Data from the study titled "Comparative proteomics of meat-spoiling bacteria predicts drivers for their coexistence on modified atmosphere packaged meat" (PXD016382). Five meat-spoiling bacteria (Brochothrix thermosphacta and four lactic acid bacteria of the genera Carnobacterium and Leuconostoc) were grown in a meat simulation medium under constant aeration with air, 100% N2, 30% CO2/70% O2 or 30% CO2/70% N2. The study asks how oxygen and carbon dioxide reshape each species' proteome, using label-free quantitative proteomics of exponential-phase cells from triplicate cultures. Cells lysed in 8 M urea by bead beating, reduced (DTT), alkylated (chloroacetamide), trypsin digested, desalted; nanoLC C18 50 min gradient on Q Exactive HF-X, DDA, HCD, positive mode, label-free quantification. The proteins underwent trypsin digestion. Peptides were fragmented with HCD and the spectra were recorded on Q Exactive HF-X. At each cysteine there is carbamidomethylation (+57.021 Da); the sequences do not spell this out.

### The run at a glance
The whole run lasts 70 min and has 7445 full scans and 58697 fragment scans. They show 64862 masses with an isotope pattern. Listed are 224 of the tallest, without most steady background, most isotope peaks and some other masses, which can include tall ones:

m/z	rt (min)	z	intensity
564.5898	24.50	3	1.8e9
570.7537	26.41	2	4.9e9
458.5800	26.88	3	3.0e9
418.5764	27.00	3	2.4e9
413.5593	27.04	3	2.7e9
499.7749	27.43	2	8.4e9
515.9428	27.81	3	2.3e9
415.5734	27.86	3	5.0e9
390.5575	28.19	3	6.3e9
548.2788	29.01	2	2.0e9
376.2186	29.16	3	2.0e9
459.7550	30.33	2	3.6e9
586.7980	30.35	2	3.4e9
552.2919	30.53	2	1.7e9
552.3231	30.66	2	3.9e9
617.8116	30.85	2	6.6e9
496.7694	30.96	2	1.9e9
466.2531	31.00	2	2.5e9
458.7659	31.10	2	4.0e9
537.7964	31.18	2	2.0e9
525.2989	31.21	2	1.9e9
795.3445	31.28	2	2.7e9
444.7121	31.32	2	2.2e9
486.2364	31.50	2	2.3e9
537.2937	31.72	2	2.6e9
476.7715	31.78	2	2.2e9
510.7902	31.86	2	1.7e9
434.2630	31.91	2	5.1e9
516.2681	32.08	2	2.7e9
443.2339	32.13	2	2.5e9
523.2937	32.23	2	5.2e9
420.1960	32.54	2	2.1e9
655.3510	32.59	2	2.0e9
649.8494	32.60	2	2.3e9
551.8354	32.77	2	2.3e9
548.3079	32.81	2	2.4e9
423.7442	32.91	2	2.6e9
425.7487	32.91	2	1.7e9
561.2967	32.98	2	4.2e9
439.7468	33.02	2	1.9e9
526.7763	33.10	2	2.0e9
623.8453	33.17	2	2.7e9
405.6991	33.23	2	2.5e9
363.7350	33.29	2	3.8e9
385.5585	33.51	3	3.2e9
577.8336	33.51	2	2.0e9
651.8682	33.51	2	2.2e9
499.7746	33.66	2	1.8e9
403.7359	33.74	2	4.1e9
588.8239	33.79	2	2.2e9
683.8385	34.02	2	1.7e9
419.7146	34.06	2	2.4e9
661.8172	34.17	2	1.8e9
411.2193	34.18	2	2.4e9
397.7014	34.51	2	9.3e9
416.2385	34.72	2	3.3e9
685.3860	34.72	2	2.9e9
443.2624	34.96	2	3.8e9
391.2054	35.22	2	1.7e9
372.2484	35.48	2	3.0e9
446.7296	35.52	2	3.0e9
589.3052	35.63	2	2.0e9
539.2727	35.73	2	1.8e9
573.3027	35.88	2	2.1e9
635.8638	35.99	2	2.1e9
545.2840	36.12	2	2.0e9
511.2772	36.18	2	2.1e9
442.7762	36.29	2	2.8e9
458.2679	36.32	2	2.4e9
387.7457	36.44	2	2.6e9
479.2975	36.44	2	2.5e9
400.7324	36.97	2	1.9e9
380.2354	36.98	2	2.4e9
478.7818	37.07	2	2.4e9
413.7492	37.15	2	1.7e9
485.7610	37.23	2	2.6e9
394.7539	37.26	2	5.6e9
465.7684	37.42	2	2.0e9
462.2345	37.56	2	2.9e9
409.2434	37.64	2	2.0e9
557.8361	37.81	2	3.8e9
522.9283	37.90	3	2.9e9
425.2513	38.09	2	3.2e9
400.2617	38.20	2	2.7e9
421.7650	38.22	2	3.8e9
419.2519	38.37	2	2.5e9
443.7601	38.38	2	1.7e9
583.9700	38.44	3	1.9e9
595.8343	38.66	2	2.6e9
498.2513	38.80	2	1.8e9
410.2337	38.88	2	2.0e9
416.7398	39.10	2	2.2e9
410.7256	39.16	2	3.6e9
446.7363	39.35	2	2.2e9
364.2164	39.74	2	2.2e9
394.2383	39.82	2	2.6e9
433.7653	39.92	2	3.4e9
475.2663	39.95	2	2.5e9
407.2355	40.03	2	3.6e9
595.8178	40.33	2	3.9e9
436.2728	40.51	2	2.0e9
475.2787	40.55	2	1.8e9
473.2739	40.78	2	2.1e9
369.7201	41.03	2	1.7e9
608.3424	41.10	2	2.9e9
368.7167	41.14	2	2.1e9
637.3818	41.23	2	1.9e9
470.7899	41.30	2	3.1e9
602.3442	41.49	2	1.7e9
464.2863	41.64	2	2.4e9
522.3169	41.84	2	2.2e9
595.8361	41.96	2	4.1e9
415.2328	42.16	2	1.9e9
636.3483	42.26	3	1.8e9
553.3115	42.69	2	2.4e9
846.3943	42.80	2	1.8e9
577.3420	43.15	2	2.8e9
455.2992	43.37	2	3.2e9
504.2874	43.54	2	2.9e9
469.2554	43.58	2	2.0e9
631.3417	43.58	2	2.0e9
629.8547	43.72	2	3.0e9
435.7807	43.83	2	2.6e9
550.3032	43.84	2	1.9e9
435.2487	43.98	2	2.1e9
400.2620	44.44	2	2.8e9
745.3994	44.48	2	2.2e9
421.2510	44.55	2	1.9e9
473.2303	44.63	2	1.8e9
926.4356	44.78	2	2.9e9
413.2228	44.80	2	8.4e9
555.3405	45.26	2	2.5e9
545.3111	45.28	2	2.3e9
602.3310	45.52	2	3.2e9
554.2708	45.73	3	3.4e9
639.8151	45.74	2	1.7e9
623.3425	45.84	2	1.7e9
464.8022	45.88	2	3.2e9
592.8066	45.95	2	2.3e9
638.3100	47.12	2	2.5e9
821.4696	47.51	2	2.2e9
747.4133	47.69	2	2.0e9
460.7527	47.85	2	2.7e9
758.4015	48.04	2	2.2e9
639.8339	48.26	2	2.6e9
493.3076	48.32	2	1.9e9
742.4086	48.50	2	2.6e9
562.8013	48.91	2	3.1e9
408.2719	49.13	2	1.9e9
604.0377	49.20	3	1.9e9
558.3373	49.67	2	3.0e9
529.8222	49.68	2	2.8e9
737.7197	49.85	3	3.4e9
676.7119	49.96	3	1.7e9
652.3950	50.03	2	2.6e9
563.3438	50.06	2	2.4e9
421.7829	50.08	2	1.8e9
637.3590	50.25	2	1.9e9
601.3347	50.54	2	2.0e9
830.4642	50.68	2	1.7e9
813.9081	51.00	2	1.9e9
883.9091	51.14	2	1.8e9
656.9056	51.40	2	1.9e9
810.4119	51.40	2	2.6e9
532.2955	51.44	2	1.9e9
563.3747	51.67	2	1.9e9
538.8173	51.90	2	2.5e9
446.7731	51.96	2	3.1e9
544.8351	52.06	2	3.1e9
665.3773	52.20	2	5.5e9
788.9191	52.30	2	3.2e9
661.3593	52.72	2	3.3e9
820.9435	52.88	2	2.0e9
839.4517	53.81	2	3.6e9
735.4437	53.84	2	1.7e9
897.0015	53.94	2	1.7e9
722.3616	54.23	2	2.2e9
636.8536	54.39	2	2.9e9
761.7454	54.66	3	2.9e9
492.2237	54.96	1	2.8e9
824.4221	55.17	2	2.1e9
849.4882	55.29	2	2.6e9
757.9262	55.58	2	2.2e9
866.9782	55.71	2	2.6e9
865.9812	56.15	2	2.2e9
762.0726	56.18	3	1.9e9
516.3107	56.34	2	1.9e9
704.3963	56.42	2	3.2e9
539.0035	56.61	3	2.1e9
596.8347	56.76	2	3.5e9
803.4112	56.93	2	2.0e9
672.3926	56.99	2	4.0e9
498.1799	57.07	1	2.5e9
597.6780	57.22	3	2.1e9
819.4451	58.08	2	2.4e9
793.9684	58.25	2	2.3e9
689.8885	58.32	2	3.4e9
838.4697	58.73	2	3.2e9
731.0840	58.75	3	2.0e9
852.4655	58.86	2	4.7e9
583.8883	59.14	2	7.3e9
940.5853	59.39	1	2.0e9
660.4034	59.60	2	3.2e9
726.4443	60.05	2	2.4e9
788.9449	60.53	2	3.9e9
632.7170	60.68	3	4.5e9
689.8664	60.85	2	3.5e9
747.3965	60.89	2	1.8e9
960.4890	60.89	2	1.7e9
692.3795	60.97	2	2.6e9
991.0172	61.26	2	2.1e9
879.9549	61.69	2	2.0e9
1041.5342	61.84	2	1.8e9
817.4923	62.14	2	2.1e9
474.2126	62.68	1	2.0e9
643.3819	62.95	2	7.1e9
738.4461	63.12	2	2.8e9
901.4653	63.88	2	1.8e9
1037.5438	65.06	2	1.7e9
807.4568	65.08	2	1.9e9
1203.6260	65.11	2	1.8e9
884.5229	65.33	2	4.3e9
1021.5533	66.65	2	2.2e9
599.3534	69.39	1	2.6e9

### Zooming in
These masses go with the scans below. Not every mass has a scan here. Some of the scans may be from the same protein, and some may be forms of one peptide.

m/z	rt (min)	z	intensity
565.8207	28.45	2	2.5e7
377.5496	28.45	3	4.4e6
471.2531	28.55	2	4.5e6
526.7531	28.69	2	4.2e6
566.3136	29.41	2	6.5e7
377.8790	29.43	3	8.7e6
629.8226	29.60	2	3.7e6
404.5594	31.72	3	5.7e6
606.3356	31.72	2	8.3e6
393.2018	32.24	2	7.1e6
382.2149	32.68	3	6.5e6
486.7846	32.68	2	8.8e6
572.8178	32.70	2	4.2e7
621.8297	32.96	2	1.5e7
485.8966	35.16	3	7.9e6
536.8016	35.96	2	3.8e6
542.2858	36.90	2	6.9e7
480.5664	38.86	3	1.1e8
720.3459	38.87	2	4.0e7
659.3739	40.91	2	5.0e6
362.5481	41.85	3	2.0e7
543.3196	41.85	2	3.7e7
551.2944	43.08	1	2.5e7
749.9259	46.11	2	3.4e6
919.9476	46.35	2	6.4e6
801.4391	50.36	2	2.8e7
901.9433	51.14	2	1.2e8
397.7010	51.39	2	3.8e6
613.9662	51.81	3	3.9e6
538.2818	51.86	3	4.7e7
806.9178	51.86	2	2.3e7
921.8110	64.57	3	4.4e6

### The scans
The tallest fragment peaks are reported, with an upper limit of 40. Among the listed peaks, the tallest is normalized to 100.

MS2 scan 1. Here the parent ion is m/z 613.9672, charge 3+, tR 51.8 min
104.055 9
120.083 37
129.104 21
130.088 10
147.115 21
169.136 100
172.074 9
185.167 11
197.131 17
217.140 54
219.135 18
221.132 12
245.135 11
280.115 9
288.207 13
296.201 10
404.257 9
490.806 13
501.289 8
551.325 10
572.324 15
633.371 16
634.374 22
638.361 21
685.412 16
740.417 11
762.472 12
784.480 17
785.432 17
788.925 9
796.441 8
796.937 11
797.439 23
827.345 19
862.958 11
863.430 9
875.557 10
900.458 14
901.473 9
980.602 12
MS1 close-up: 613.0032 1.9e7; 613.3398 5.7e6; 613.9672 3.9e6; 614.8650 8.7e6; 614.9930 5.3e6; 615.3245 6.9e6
Assignment: AM[Oxidation]LHEDNLDFSFSGLK [highly likely, 90%]
Fragment assignments: 104.055: Imm-M, 120.083: Imm-F, 129.104: y_1-H2O, 130.088: y_1-NH3, 147.115: y_1, 404.257: y_4, 551.325: y_5, 638.361: y_6, 785.432: y_7, 827.345: b_7, 900.458: y_8

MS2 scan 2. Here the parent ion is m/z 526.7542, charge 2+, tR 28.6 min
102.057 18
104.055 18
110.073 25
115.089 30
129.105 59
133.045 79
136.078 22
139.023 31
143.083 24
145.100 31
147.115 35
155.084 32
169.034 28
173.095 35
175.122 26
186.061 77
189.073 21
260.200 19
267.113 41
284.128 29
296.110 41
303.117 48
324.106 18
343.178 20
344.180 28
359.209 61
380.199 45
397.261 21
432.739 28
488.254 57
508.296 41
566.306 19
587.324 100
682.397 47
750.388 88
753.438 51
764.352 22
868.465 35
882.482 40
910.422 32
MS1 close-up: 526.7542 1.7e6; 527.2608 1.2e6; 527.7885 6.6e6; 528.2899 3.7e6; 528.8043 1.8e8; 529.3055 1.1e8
Assignment: AACYVEPSR [almost certain, 99%]
Fragment assignments: 102.057: Imm-E, 115.089: a_2, 133.045: Imm-C(cam), 136.078: Imm-Y, 143.083: b_2, 175.122: y_1, 303.117: b_3, 359.209: y_3, 488.254: y_4, 587.324: y_5, 750.388: y_6, 910.422: y_7

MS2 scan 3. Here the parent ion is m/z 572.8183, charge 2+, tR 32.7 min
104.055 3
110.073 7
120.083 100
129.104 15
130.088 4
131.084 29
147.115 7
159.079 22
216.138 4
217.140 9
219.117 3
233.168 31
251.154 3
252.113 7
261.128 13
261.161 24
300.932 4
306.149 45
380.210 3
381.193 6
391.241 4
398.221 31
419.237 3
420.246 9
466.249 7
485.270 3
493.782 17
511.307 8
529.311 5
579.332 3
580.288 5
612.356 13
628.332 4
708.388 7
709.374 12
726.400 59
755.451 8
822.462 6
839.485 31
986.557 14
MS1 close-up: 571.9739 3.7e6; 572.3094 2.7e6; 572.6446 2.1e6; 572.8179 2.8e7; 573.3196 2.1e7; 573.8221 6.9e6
Assignment: SAFINTIHNK [almost certain, 99%]
Fragment assignments: 110.073: Imm-H, 120.083: Imm-F, 129.104: y_1-H2O, 130.088: y_1-NH3, 131.084: a_2, 147.115: y_1, 159.079: b_2, 219.117: internal-AF, 251.154: internal-IH, 252.113: internal-HN, 261.161: y_2, 306.149: b_3, 380.210: y_3-H2O, 381.193: y_3-NH3, 391.241: a_4, 398.221: y_3, 419.237: b_4, 420.246: y_7++, 466.249: internal-NTIH, 485.270: y_8-NH3++, 493.782: y_8++, 511.307: y_4, 612.356: y_5, 708.388: y_6-H2O, 709.374: y_6-NH3, 726.400: y_6, 822.462: y_7-NH3, 839.485: y_7, 986.557: y_8

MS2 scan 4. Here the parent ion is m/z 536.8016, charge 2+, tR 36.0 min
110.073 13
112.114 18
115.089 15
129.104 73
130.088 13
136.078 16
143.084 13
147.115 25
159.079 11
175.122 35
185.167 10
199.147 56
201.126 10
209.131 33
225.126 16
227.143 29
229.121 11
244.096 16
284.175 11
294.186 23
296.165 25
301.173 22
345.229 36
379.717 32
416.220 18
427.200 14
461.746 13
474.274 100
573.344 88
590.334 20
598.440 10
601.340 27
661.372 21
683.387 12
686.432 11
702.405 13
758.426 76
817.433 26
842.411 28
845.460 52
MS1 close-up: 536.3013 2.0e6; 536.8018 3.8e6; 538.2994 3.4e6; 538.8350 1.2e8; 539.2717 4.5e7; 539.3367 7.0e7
Assignment: AAIDYALAHK [highly likely, 90%]
Fragment assignments: 110.073: Imm-H, 115.089: a_2, 129.104: y_1-H2O, 130.088: y_1-NH3, 136.078: Imm-Y, 143.084: b_2, 147.115: y_1, 284.175: y_2, 702.405: y_6, 817.433: y_7

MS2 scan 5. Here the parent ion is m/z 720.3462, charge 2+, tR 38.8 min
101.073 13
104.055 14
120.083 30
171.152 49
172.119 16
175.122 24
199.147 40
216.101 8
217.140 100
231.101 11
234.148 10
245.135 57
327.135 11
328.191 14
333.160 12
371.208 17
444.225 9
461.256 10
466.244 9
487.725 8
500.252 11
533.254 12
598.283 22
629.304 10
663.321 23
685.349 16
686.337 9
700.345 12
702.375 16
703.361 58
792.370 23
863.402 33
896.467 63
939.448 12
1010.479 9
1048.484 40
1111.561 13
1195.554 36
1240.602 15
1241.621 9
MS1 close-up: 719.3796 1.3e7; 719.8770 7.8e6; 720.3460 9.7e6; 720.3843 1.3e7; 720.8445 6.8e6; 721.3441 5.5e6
Assignment: MLFGQAEYEHSK [almost certain, 99%]
Fragment assignments: 101.073: Imm-Q, 104.055: Imm-M, 120.083: Imm-F, 217.140: a_2, 234.148: y_2, 245.135: b_2, 333.160: internal-FGQ, 371.208: y_3, 487.725: y_8-NH3++, 500.252: y_4, 598.283: y_10++, 663.321: y_5, 792.370: y_6, 863.402: y_7, 1048.484: y_9, 1195.554: y_10

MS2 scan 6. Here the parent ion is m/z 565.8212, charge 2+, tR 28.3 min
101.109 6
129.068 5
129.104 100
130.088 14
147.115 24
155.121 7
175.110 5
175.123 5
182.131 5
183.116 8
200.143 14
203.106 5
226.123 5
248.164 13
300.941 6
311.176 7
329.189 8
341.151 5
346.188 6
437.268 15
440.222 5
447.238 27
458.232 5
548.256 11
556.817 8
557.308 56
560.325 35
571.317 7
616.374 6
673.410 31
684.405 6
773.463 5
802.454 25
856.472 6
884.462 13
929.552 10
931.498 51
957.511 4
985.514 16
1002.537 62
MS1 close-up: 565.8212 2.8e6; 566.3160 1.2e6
Assignment: KAEELITNGR [almost certain, 99%]
Fragment assignments: 101.109: a_1, 175.123: y_1, 182.131: b_2-H2O, 183.116: b_2-NH3, 200.143: b_2, 311.176: b_3-H2O, 329.189: b_3, 346.188: y_3, 440.222: b_4-H2O, 447.238: y_4, 458.232: b_4, 556.817: precursor-H2O++, 557.308: precursor-NH3++, 560.325: y_5, 571.317: b_5, 673.410: y_6, 684.405: b_6, 802.454: y_7, 931.498: y_8, 985.514: y_9-NH3, 1002.537: y_9

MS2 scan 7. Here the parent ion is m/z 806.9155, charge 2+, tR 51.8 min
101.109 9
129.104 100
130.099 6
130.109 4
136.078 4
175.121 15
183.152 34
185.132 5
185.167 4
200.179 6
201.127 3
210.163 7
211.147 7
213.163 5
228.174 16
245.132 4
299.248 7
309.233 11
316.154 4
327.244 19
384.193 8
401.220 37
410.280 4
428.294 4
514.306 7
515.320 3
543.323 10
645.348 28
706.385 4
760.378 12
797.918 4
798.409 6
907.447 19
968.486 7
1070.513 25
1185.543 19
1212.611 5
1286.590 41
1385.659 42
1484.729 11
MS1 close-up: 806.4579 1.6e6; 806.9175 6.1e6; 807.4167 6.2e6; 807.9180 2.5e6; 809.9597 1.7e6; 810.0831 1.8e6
Assignment: KVVTDYFDMIPER [almost certain, 99%]
Fragment assignments: 101.109: a_1, 136.078: Imm-Y, 175.121: y_1, 200.179: a_2, 201.127: internal-VT, 210.163: b_2-H2O, 211.147: b_2-NH3, 228.174: b_2, 299.248: a_3, 309.233: b_3-H2O, 316.154: internal-VTD, 327.244: b_3, 384.193: y_3-NH3, 401.220: y_3, 410.280: b_4-H2O, 428.294: b_4, 514.306: y_4, 543.323: b_5, 645.348: y_5, 706.385: b_6, 760.378: y_6, 797.918: precursor-H2O++, 798.409: precursor-NH3++, 907.447: y_7, 968.486: b_8, 1070.513: y_8, 1185.543: y_9, 1212.611: b_10, 1286.590: y_10, 1385.659: y_11, 1484.729: y_12

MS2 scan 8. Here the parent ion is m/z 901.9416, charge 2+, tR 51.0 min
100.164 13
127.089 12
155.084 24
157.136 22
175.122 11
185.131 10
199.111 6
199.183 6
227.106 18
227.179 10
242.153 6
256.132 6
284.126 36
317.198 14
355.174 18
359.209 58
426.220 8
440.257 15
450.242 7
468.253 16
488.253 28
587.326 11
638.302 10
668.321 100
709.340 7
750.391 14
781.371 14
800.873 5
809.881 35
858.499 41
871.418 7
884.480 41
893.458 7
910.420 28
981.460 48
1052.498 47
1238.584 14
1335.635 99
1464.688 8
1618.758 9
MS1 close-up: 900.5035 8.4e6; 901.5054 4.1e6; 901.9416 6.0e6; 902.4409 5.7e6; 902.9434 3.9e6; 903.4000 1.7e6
Relative to scan 2, the neutral mass is about 750.37 Da heavier. The peaks in common include that scan's y_1, y_3, y_4, y_5, y_6 and y_7. Moved by the same mass: scan 2's b_2 to 893.458 (b_9 here).
Assignment: AIGPEPWAACYVEPSR [almost certain, 99%]
Fragment assignments: 127.089: internal-GP-CO, 155.084: internal-GP, 157.136: a_2, 175.122: y_1, 185.131: b_2, 199.111: internal-PE-CO, 227.106: internal-PE, 242.153: b_3, 284.126: internal-GPE, 359.209: y_3, 426.220: internal-PWAA, 440.257: a_5, 450.242: b_5-H2O, 468.253: b_5, 488.253: y_4, 587.326: y_5, 668.321: y_11++, 750.391: y_6, 781.371: y_13++, 800.873: y_14-H2O++, 809.881: y_14++, 893.458: b_9, 910.420: y_7, 981.460: y_8, 1052.498: y_9, 1238.584: y_10, 1335.635: y_11, 1464.688: y_12, 1618.758: y_14

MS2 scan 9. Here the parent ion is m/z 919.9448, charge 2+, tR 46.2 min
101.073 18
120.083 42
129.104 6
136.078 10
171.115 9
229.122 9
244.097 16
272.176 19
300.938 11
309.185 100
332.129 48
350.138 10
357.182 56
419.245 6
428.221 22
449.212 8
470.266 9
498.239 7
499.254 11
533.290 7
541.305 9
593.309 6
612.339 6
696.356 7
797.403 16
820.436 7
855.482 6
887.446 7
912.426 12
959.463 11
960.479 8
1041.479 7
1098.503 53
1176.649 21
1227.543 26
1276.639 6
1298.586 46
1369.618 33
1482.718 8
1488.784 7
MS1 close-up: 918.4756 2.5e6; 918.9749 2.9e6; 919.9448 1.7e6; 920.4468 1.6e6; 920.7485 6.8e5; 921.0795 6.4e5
Assignment: IDQLAAEGEDTYNFPR [almost certain, 99%]
Fragment assignments: 101.073: Imm-Q, 120.083: Imm-F, 136.078: Imm-Y, 229.122: b_2, 244.097: internal-DQ, 272.176: y_2, 357.182: b_3, 419.245: y_3, 428.221: internal-DQLA, 470.266: b_4, 533.290: y_4, 541.305: b_5, 612.339: b_6, 696.356: y_5, 797.403: y_6, 912.426: y_7, 1041.479: y_8, 1098.503: y_9, 1227.543: y_10, 1298.586: y_11, 1369.618: y_12, 1482.718: y_13

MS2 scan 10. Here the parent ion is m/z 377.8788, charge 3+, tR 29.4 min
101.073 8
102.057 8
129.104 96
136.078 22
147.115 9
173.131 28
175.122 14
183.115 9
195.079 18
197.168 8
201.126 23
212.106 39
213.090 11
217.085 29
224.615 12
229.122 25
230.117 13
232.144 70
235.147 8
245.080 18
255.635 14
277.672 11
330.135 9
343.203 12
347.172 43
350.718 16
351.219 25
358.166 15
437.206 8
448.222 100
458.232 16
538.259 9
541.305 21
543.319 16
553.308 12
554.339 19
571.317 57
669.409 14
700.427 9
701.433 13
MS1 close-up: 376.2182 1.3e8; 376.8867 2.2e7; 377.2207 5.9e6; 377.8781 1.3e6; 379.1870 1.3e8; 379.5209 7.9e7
Against scan 6, this peptide measures about 0.99 Da heavier. Recurring here: that scan's b_4, b_5 and y_1. Moved by the same mass: that scan's y_3 to 347.172, y_4 to 448.222.
Assignment: KAEELITN[Deamidated]GR [almost certain, 99%]
Fragment assignments: 102.057: Imm-E, 175.122: y_1, 183.115: b_2-NH3, 224.615: y_4++, 232.144: y_2, 330.135: internal-AEE, 347.172: y_3, 448.222: y_4, 458.232: b_4, 543.319: a_5, 553.308: b_5-H2O, 571.317: b_5

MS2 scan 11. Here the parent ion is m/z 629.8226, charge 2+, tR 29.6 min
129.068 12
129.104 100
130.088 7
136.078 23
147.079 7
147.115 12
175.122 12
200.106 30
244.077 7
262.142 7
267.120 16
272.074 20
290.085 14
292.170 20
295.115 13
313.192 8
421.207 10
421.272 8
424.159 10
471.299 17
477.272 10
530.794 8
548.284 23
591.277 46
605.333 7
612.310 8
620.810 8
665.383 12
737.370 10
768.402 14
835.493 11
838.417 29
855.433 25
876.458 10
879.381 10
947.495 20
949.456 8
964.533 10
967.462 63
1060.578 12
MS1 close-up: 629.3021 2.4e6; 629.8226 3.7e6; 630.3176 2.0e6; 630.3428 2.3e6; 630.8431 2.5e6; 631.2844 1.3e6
Assignment: M[Oxidation]FEAVGHPVQK [almost certain, 99%]
Fragment assignments: 129.104: y_1-H2O, 130.088: y_1-NH3, 147.115: y_1, 267.120: a_2, 295.115: b_2, 424.159: b_3, 471.299: y_4, 665.383: y_6, 835.493: y_8, 964.533: y_9

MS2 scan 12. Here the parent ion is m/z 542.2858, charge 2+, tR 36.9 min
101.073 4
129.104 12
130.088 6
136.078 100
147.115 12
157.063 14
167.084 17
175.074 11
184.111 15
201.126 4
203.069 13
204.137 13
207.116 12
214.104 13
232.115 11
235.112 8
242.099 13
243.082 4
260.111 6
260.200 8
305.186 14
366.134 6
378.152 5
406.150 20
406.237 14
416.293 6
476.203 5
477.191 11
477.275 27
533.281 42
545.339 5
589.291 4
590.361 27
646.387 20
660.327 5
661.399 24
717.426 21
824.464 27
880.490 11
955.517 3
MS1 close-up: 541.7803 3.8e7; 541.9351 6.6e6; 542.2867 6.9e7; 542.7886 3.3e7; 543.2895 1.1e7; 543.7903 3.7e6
Assignment: QMYALATTGK [almost certain, 99%]
Fragment assignments: 101.073: a_1, 129.104: y_1-H2O, 130.088: y_1-NH3, 136.078: Imm-Y, 147.115: y_1, 204.137: y_2, 207.116: internal-YA-CO, 232.115: a_2, 235.112: internal-YA, 242.099: b_2-H2O, 243.082: b_2-NH3, 260.111: b_2, 305.186: y_3, 406.150: b_3-NH3, 406.237: y_4, 476.203: b_4-H2O, 477.191: b_4-NH3, 477.275: y_5, 533.281: precursor-H2O++, 589.291: b_5-H2O, 590.361: y_6, 660.327: b_6-H2O, 661.399: y_7, 824.464: y_8

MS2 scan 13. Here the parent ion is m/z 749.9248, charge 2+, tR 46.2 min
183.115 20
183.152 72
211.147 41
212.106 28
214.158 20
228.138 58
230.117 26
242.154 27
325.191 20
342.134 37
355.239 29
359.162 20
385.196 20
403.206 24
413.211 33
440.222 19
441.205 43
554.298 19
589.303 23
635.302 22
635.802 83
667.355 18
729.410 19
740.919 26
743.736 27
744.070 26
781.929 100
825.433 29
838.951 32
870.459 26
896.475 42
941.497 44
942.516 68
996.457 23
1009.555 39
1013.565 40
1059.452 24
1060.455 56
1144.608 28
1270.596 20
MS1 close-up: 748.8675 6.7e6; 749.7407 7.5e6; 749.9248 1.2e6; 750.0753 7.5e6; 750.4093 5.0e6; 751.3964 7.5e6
Assignment: QLLMAGGVAANQGLR [highly likely, 90%]
Fragment assignments: 214.158: a_2, 242.154: b_2, 355.239: b_3, 729.410: y_7, 740.919: precursor-H2O++, 1013.565: y_11, 1144.608: y_12
Probably mixed in: QTEVINPATGQVIAHVANAGEK [z=3] - 230.117: b_2, 359.162: b_3, 589.303: y_6, 825.433: y_8, 896.475: y_9, 1009.555: y_10

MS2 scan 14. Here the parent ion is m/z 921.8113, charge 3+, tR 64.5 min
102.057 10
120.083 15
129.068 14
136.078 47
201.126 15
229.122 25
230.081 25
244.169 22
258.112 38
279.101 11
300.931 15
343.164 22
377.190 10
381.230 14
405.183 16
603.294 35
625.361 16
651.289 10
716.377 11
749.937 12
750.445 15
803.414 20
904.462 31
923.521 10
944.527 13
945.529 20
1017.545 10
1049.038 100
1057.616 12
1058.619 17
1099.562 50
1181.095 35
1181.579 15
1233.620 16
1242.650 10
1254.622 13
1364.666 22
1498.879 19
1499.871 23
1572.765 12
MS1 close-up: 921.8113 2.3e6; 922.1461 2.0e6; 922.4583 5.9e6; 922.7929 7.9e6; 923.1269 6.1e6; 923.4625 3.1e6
Assignment: LDYDTSGLIVLTNDGDFANILMHPK isolated at M+1 [highly likely, 90%]
Fragment assignments: 120.083: Imm-F, 136.078: Imm-Y, 201.126: a_2, 229.122: b_2, 244.169: y_2, 381.230: y_3, 625.361: y_5, 923.521: y_8, 1242.650: y_11, 1572.765: y_14

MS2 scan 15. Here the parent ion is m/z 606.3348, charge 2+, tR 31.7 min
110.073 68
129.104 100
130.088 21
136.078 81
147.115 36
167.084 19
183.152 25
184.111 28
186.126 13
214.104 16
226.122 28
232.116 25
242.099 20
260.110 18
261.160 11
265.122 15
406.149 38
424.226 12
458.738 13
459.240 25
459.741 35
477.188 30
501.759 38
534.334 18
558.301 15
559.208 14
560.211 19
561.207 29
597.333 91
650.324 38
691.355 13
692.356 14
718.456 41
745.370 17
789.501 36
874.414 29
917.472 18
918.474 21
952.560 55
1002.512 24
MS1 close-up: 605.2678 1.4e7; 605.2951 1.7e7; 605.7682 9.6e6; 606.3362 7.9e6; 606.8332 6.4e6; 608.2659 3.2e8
Compared with scan 12, the neutral mass is about 128.10 Da heavier. Shared peaks include scan 12's b_2 and y_1. Moved by the same mass: scan 12's y_4 to 534.334 (y_5 here), y_6 to 718.456 (y_7 here), y_7 to 789.501 (y_8 here), y_8 to 952.560 (y_9 here).
Assignment: QMYALATTGKK [highly likely, 90%]
Fragment assignments: 129.104: y_1-H2O, 130.088: y_1-NH3, 136.078: Imm-Y, 147.115: y_1, 232.116: a_2, 242.099: b_2-H2O, 260.110: b_2, 406.149: b_3-NH3, 477.188: b_4-NH3, 534.334: y_5, 597.333: precursor-H2O++, 718.456: y_7, 789.501: y_8, 952.560: y_9

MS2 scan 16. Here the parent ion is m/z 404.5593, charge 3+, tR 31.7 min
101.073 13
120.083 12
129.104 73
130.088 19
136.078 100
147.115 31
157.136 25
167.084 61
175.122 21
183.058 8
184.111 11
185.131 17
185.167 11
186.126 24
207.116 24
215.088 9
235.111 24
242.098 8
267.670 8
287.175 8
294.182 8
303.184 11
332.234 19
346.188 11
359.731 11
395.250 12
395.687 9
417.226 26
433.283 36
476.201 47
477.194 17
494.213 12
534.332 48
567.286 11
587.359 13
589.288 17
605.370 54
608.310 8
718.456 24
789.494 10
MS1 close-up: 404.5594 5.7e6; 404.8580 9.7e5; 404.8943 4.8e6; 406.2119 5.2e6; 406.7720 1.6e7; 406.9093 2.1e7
Same neutral mass as scan 15, at another charge and at about the same time. Shared peaks include that scan's y_1, y_5, y_7 and y_8.
Assignment: QMYALATTGKK [almost certain, 99%]
Fragment assignments: 101.073: a_1, 129.104: y_1-H2O, 130.088: y_1-NH3, 136.078: Imm-Y, 147.115: y_1, 157.136: internal-AL-CO, 185.131: internal-AL, 186.126: internal-GK, 207.116: internal-YA-CO, 235.111: internal-YA, 242.098: b_2-H2O, 267.670: y_5++, 287.175: internal-TGK, 294.182: y_6-H2O++, 332.234: y_3, 359.731: y_7++, 395.250: y_8++, 433.283: y_4, 476.201: b_4-H2O, 494.213: b_4, 534.332: y_5, 587.359: y_6-H2O, 589.288: b_5-H2O, 605.370: y_6, 718.456: y_7, 789.494: y_8

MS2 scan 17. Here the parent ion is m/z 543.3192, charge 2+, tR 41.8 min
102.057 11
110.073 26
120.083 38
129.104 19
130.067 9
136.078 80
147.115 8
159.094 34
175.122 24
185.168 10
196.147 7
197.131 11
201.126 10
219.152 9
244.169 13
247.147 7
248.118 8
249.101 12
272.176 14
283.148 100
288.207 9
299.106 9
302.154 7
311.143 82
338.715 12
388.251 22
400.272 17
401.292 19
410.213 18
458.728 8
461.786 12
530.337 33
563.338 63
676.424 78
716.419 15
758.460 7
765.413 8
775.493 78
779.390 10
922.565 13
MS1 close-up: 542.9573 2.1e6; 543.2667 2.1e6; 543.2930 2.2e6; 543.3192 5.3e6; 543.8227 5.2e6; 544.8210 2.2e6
Assignment: YFVLYKPR [almost certain, 99%]
Fragment assignments: 120.083: Imm-F, 136.078: Imm-Y, 175.122: y_1, 219.152: internal-FV-CO, 247.147: internal-FV, 272.176: y_2, 283.148: a_2, 311.143: b_2, 338.715: y_5++, 388.251: y_6++, 400.272: y_3, 410.213: b_3, 461.786: y_7++, 563.338: y_4, 676.424: y_5, 758.460: y_6-NH3, 775.493: y_6, 922.565: y_7

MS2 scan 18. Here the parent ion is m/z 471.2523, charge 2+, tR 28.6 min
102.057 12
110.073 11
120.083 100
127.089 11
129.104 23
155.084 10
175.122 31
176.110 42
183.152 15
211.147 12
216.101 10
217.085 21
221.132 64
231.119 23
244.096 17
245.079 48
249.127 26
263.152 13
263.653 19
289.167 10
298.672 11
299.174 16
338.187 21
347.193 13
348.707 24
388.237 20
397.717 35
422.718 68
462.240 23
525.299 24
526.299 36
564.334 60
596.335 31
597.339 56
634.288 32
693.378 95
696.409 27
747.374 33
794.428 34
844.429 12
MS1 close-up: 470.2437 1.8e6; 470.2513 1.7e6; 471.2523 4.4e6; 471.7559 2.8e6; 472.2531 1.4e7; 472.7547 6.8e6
Assignment: FTEGGFKR [almost certain, 98%]
Fragment assignments: 102.057: Imm-E, 120.083: Imm-F, 175.122: y_1, 221.132: a_2, 231.119: b_2-H2O, 244.096: internal-EGG, 249.127: b_2, 338.187: y_6-H2O++, 347.193: y_6++, 397.717: y_7++, 564.334: y_5, 693.378: y_6, 794.428: y_7

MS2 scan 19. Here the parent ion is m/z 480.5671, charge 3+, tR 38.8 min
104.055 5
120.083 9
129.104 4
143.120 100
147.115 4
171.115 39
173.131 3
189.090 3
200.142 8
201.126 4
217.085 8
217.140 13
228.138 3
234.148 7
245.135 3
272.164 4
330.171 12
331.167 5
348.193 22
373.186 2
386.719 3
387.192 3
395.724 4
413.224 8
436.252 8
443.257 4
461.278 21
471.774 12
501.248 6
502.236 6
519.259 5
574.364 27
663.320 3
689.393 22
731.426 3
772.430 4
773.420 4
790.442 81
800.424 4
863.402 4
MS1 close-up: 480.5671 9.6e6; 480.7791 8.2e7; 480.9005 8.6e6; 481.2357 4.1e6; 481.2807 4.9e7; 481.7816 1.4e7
The same neutral mass as scan 5, in a different charge state and at about the same time. Recurring here: scan 5's b_2, y_2, y_5 and y_7.
Assignment: MLFGQAEYEHSK [highly likely, 90%]
Fragment assignments: 104.055: Imm-M, 120.083: Imm-F, 129.104: y_1-H2O, 147.115: y_1, 217.140: a_2, 234.148: y_2, 245.135: b_2, 663.320: y_5, 863.402: y_7
Probably mixed in: AVTDIINSK [z=2] - 171.115: b_2, 272.164: b_3, 348.193: y_3, 387.192: b_4, 461.278: y_4, 574.364: y_5, 689.393: y_6, 790.442: y_7

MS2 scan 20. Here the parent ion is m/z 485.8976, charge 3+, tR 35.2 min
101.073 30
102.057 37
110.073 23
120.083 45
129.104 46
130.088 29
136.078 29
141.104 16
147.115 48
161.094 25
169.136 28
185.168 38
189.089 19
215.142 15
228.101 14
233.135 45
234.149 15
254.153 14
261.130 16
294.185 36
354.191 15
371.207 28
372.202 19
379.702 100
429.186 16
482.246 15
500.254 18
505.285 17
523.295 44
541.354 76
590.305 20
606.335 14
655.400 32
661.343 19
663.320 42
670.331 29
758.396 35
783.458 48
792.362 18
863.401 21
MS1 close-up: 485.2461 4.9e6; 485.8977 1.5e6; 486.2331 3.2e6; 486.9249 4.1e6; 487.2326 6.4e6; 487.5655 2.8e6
Relative to scan 19, this peptide measures about 15.99 Da heavier. Recurring here: scan 19's y_1, y_2, y_5 and y_7. Moved by the same mass: that scan's b_2 to 261.130.
Assignment: M[Oxidation]LFGQAEYEHSK [almost certain, 99%]
Fragment assignments: 101.073: Imm-Q, 102.057: Imm-E, 110.073: Imm-H, 120.083: Imm-F, 129.104: y_1-H2O, 130.088: y_1-NH3, 136.078: Imm-Y, 147.115: y_1, 233.135: a_2, 234.149: y_2, 261.130: b_2, 371.207: y_3, 482.246: y_4-H2O, 500.254: y_4, 663.320: y_5, 792.362: y_6, 863.401: y_7

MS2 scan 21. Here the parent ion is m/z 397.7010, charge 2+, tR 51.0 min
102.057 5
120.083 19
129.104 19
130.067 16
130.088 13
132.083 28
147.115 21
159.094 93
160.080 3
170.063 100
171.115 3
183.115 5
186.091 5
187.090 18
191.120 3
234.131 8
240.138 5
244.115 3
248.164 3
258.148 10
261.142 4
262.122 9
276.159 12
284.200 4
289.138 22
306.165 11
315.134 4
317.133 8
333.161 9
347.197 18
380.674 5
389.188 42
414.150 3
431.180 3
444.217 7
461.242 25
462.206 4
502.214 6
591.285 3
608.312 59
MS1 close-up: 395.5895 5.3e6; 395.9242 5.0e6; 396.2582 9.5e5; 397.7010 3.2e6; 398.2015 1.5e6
Assignment: no reliable match

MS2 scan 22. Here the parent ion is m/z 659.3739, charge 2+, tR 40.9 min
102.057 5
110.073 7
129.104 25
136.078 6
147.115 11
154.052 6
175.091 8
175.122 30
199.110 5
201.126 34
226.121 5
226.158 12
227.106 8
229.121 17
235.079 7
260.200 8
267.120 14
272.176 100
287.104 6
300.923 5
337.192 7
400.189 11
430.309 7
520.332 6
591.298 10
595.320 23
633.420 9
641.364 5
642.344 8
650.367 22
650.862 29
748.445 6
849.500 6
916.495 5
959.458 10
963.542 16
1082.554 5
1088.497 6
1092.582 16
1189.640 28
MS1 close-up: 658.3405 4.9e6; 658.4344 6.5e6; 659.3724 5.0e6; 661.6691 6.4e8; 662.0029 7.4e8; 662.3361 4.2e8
Assignment: KPENTDIVVFR [almost certain, 99%]
Fragment assignments: 102.057: Imm-E, 175.122: y_1, 226.158: b_2, 337.192: b_3-H2O, 520.332: y_4, 595.320: y_10++, 633.420: y_5, 650.367: precursor-H2O++, 650.862: precursor-NH3++, 748.445: y_6, 849.500: y_7, 963.542: y_8, 1092.582: y_9, 1189.640: y_10

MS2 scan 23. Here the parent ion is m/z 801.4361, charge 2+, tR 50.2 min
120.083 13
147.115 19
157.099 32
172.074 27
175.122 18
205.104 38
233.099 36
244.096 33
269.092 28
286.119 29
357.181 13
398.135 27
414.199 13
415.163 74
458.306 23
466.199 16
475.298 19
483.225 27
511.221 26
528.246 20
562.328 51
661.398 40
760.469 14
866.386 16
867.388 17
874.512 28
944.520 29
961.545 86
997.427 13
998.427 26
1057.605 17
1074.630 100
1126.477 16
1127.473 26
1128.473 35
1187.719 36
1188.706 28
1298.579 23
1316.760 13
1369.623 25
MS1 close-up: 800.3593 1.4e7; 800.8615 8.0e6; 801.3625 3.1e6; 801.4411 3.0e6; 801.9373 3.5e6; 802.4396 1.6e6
Assignment: NGNEILSNVVSSQIK [highly likely, 90%]
Fragment assignments: 147.115: y_1, 172.074: b_2, 244.096: internal-NE, 269.092: b_3-NH3, 286.119: b_3, 357.181: internal-NEI, 398.135: b_4-NH3, 415.163: b_4, 475.298: y_4, 511.221: b_5-NH3, 528.246: b_5, 562.328: y_5, 661.398: y_6, 760.469: y_7, 874.512: y_8, 944.520: y_9-NH3, 961.545: y_9, 1057.605: y_10-NH3, 1074.630: y_10, 1187.719: y_11, 1316.760: y_12

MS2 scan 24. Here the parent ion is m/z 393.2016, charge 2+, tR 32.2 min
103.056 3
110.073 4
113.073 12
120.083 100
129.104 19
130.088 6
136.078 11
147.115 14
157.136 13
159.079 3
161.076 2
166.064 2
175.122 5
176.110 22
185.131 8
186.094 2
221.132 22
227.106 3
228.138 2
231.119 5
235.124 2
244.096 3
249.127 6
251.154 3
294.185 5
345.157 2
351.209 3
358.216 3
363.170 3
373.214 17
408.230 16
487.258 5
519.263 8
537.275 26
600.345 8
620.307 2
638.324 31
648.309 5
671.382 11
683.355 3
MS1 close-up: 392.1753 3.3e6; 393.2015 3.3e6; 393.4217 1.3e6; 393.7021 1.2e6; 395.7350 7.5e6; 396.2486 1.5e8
Against scan 18, the neutral mass is about 156.10 Da lighter. Shared peaks include that scan's b_2. Shifted by that mass: scan 18's y_5 to 408.230 (y_4 here), y_6 to 537.275 (y_5 here), y_7 to 638.324 (y_6 here).
Assignment: FTEGGFK [almost certain, 99%]
Fragment assignments: 120.083: Imm-F, 129.104: y_1-H2O, 130.088: y_1-NH3, 147.115: y_1, 221.132: a_2, 231.119: b_2-H2O, 244.096: internal-EGG, 249.127: b_2, 294.185: y_2, 351.209: y_3, 408.230: y_4, 519.263: y_5-H2O, 537.275: y_5, 620.307: y_6-H2O, 638.324: y_6

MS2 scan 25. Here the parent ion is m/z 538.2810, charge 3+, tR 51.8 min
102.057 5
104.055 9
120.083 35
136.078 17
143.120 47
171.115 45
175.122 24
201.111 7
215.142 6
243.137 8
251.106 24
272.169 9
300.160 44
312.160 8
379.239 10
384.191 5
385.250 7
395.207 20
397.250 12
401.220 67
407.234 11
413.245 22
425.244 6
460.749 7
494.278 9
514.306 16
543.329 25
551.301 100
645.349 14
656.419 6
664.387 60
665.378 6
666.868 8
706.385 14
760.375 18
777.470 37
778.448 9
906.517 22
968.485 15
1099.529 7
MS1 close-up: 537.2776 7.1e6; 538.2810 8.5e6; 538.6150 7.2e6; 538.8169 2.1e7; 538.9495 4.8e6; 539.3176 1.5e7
The same neutral mass as scan 7, at another charge and at about the same time. Recurring here: scan 7's b_6, b_8, y_1, y_3, y_4, y_5 and y_6.
Assignment: KVVTDYFDMIPER [almost certain, 99%]
Fragment assignments: 102.057: Imm-E, 104.055: Imm-M, 120.083: Imm-F, 136.078: Imm-Y, 175.122: y_1, 201.111: y_3++, 384.191: y_3-NH3, 401.220: y_3, 514.306: y_4, 645.349: y_5, 706.385: b_6, 760.375: y_6, 968.485: b_8, 1099.529: b_9
Probably mixed in: GLELIGVGYR [z=2] - 171.115: b_2, 300.160: b_3, 395.207: y_3, 413.245: b_4, 494.278: y_4, 551.301: y_5, 664.387: y_6, 777.470: y_7, 906.517: y_8

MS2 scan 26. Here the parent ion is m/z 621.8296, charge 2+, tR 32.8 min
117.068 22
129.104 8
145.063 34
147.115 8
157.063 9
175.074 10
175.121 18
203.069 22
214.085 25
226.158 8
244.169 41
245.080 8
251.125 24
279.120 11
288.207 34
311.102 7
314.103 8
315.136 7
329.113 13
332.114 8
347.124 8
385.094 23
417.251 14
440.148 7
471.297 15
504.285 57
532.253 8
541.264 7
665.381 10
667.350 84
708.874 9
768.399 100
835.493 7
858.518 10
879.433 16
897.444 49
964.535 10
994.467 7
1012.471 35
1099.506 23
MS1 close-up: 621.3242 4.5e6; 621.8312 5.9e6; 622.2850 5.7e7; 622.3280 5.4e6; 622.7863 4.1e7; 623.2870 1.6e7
Compared with scan 11, this peptide measures about 15.99 Da lighter. Shared peaks include that scan's y_1, y_4, y_6, y_8 and y_9.
Assignment: MFEAVGHPVQK [highly likely, 90%]
Fragment assignments: 129.104: y_1-H2O, 147.115: y_1, 251.125: a_2, 279.120: b_2, 471.297: y_4, 665.381: y_6, 835.493: y_8, 964.535: y_9
Probably mixed in: GSSDETYSELR [z=2] - 145.063: b_2, 175.121: y_1, 288.207: y_2, 347.124: b_4, 417.251: y_3, 504.285: y_4, 667.350: y_5, 768.399: y_6, 897.444: y_7, 1012.471: y_8, 1099.506: y_9

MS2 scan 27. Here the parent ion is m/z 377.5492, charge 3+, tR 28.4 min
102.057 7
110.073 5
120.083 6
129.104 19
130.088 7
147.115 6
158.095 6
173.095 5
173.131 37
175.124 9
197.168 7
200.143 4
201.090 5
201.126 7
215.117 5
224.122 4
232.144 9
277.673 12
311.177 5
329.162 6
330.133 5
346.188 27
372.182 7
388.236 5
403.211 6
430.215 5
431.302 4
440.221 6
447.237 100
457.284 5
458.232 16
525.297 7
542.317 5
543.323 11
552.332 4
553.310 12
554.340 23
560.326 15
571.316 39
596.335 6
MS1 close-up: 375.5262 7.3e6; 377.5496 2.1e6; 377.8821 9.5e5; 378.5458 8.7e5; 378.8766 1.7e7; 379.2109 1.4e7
The same neutral mass as scan 6, in a different charge state and at about the same time. Recurring here: that scan's b_2, b_4, b_5, y_1, y_3, y_4 and y_5.
Assignment: KAEELITNGR [almost certain, 99%]
Fragment assignments: 102.057: Imm-E, 158.095: y_1-NH3, 173.095: internal-AE-CO, 175.124: y_1, 200.143: b_2, 201.090: internal-AE, 215.117: y_2-NH3, 224.122: y_4++, 232.144: y_2, 311.177: b_3-H2O, 329.162: y_3-NH3, 330.133: internal-AEE, 346.188: y_3, 372.182: internal-EEL, 430.215: y_4-NH3, 440.221: b_4-H2O, 447.237: y_4, 458.232: b_4, 542.317: y_5-H2O, 543.323: a_5, 553.310: b_5-H2O, 560.326: y_5, 571.316: b_5

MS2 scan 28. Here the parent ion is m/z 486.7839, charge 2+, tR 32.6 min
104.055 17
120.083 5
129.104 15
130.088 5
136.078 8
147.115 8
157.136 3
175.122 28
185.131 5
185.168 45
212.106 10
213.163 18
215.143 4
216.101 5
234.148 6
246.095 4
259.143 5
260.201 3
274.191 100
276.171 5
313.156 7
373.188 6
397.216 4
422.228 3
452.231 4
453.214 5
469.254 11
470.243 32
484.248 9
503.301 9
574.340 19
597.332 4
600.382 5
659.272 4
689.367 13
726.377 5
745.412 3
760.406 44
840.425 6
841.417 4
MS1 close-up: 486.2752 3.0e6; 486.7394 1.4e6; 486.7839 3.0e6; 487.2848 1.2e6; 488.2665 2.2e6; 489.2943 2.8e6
Assignment: VIAN[Deamidated]AGIASR [almost certain, 99%]
Fragment assignments: 175.122: y_1, 185.168: a_2, 213.163: b_2, 503.301: y_5, 574.340: y_6, 689.367: y_7, 760.406: y_8

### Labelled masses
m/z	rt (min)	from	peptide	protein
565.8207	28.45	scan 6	KAEELITNGR	rluB
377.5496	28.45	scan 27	KAEELITNGR	rluB
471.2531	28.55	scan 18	FTEGGFKR	icd
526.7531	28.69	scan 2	AACYVEPSR	glyQ
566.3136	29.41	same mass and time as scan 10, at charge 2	KAEELITN[Deamidated]GR	rluB
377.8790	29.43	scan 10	KAEELITN[Deamidated]GR	rluB
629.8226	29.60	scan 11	M[Oxidation]FEAVGHPVQK	rluB
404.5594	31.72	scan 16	QMYALATTGKK	rluB
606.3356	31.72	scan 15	QMYALATTGKK	rluB
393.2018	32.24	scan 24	FTEGGFK	icd
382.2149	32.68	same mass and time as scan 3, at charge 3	SAFINTIHNK	tsaD
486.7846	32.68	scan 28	VIAN[Deamidated]AGIASR	rluB
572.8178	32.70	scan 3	SAFINTIHNK	tsaD
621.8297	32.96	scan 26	MFEAVGHPVQK	rluB
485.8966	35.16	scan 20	M[Oxidation]LFGQAEYEHSK	glyQ
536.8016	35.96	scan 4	AAIDYALAHK	icd
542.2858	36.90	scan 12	QMYALATTGK	rluB
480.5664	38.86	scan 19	MLFGQAEYEHSK	glyQ
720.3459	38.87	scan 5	MLFGQAEYEHSK	glyQ
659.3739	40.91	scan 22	KPENTDIVVFR	icd
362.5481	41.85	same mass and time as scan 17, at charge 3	YFVLYKPR	rluB
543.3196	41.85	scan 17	YFVLYKPR	rluB
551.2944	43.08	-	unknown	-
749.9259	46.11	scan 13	QLLMAGGVAANQGLR	tsaD
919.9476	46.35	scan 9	IDQLAAEGEDTYNFPR	tsaD
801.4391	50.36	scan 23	NGNEILSNVVSSQIK	tsaD
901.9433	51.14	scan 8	AIGPEPWAACYVEPSR	glyQ
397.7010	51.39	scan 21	unknown	-
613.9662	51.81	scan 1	AM[Oxidation]LHEDNLDFSFSGLK	tsaD
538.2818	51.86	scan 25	KVVTDYFDMIPER	rluB
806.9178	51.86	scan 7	KVVTDYFDMIPER	rluB
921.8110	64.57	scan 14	LDYDTSGLIVLTNDGDFANILMHPK isolated at M+1	rluB

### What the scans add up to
- Scans 1, 3, 9, 13 and 23: 5 peptides of tRNA N6-adenosine threonylcarbamoyltransferase (tsaD, A0A1D2LWQ3). These scans cover residues 24-38, 186-227 and 266-280 of its 340 residues.
- Scans 2, 5, 8, 19 and 20: 3 peptides of Glycine--tRNA ligase alpha subunit (glyQ, A0A1D2K7X4). These scans cover residues 42-57 and 187-198 of its 291 residues.
- Scans 4, 18, 22 and 24: 4 peptides of Isocitrate dehydrogenase [NADP] (icd, A0A1D2KYG9). These scans cover residues 133-143, 202-211 and 226-233 of its 422 residues.
- Scans 6, 7, 10, 11, 12, 14, 15, 16, 17, 25, 26, 27 and 28: 8 peptides of Pseudouridine synthase (rluB, A0A1D2LJ05). These scans cover residues 7-16, 18-27, 62-69, 82-94, 101-125, 193-203 and 232-242 of its 242 residues.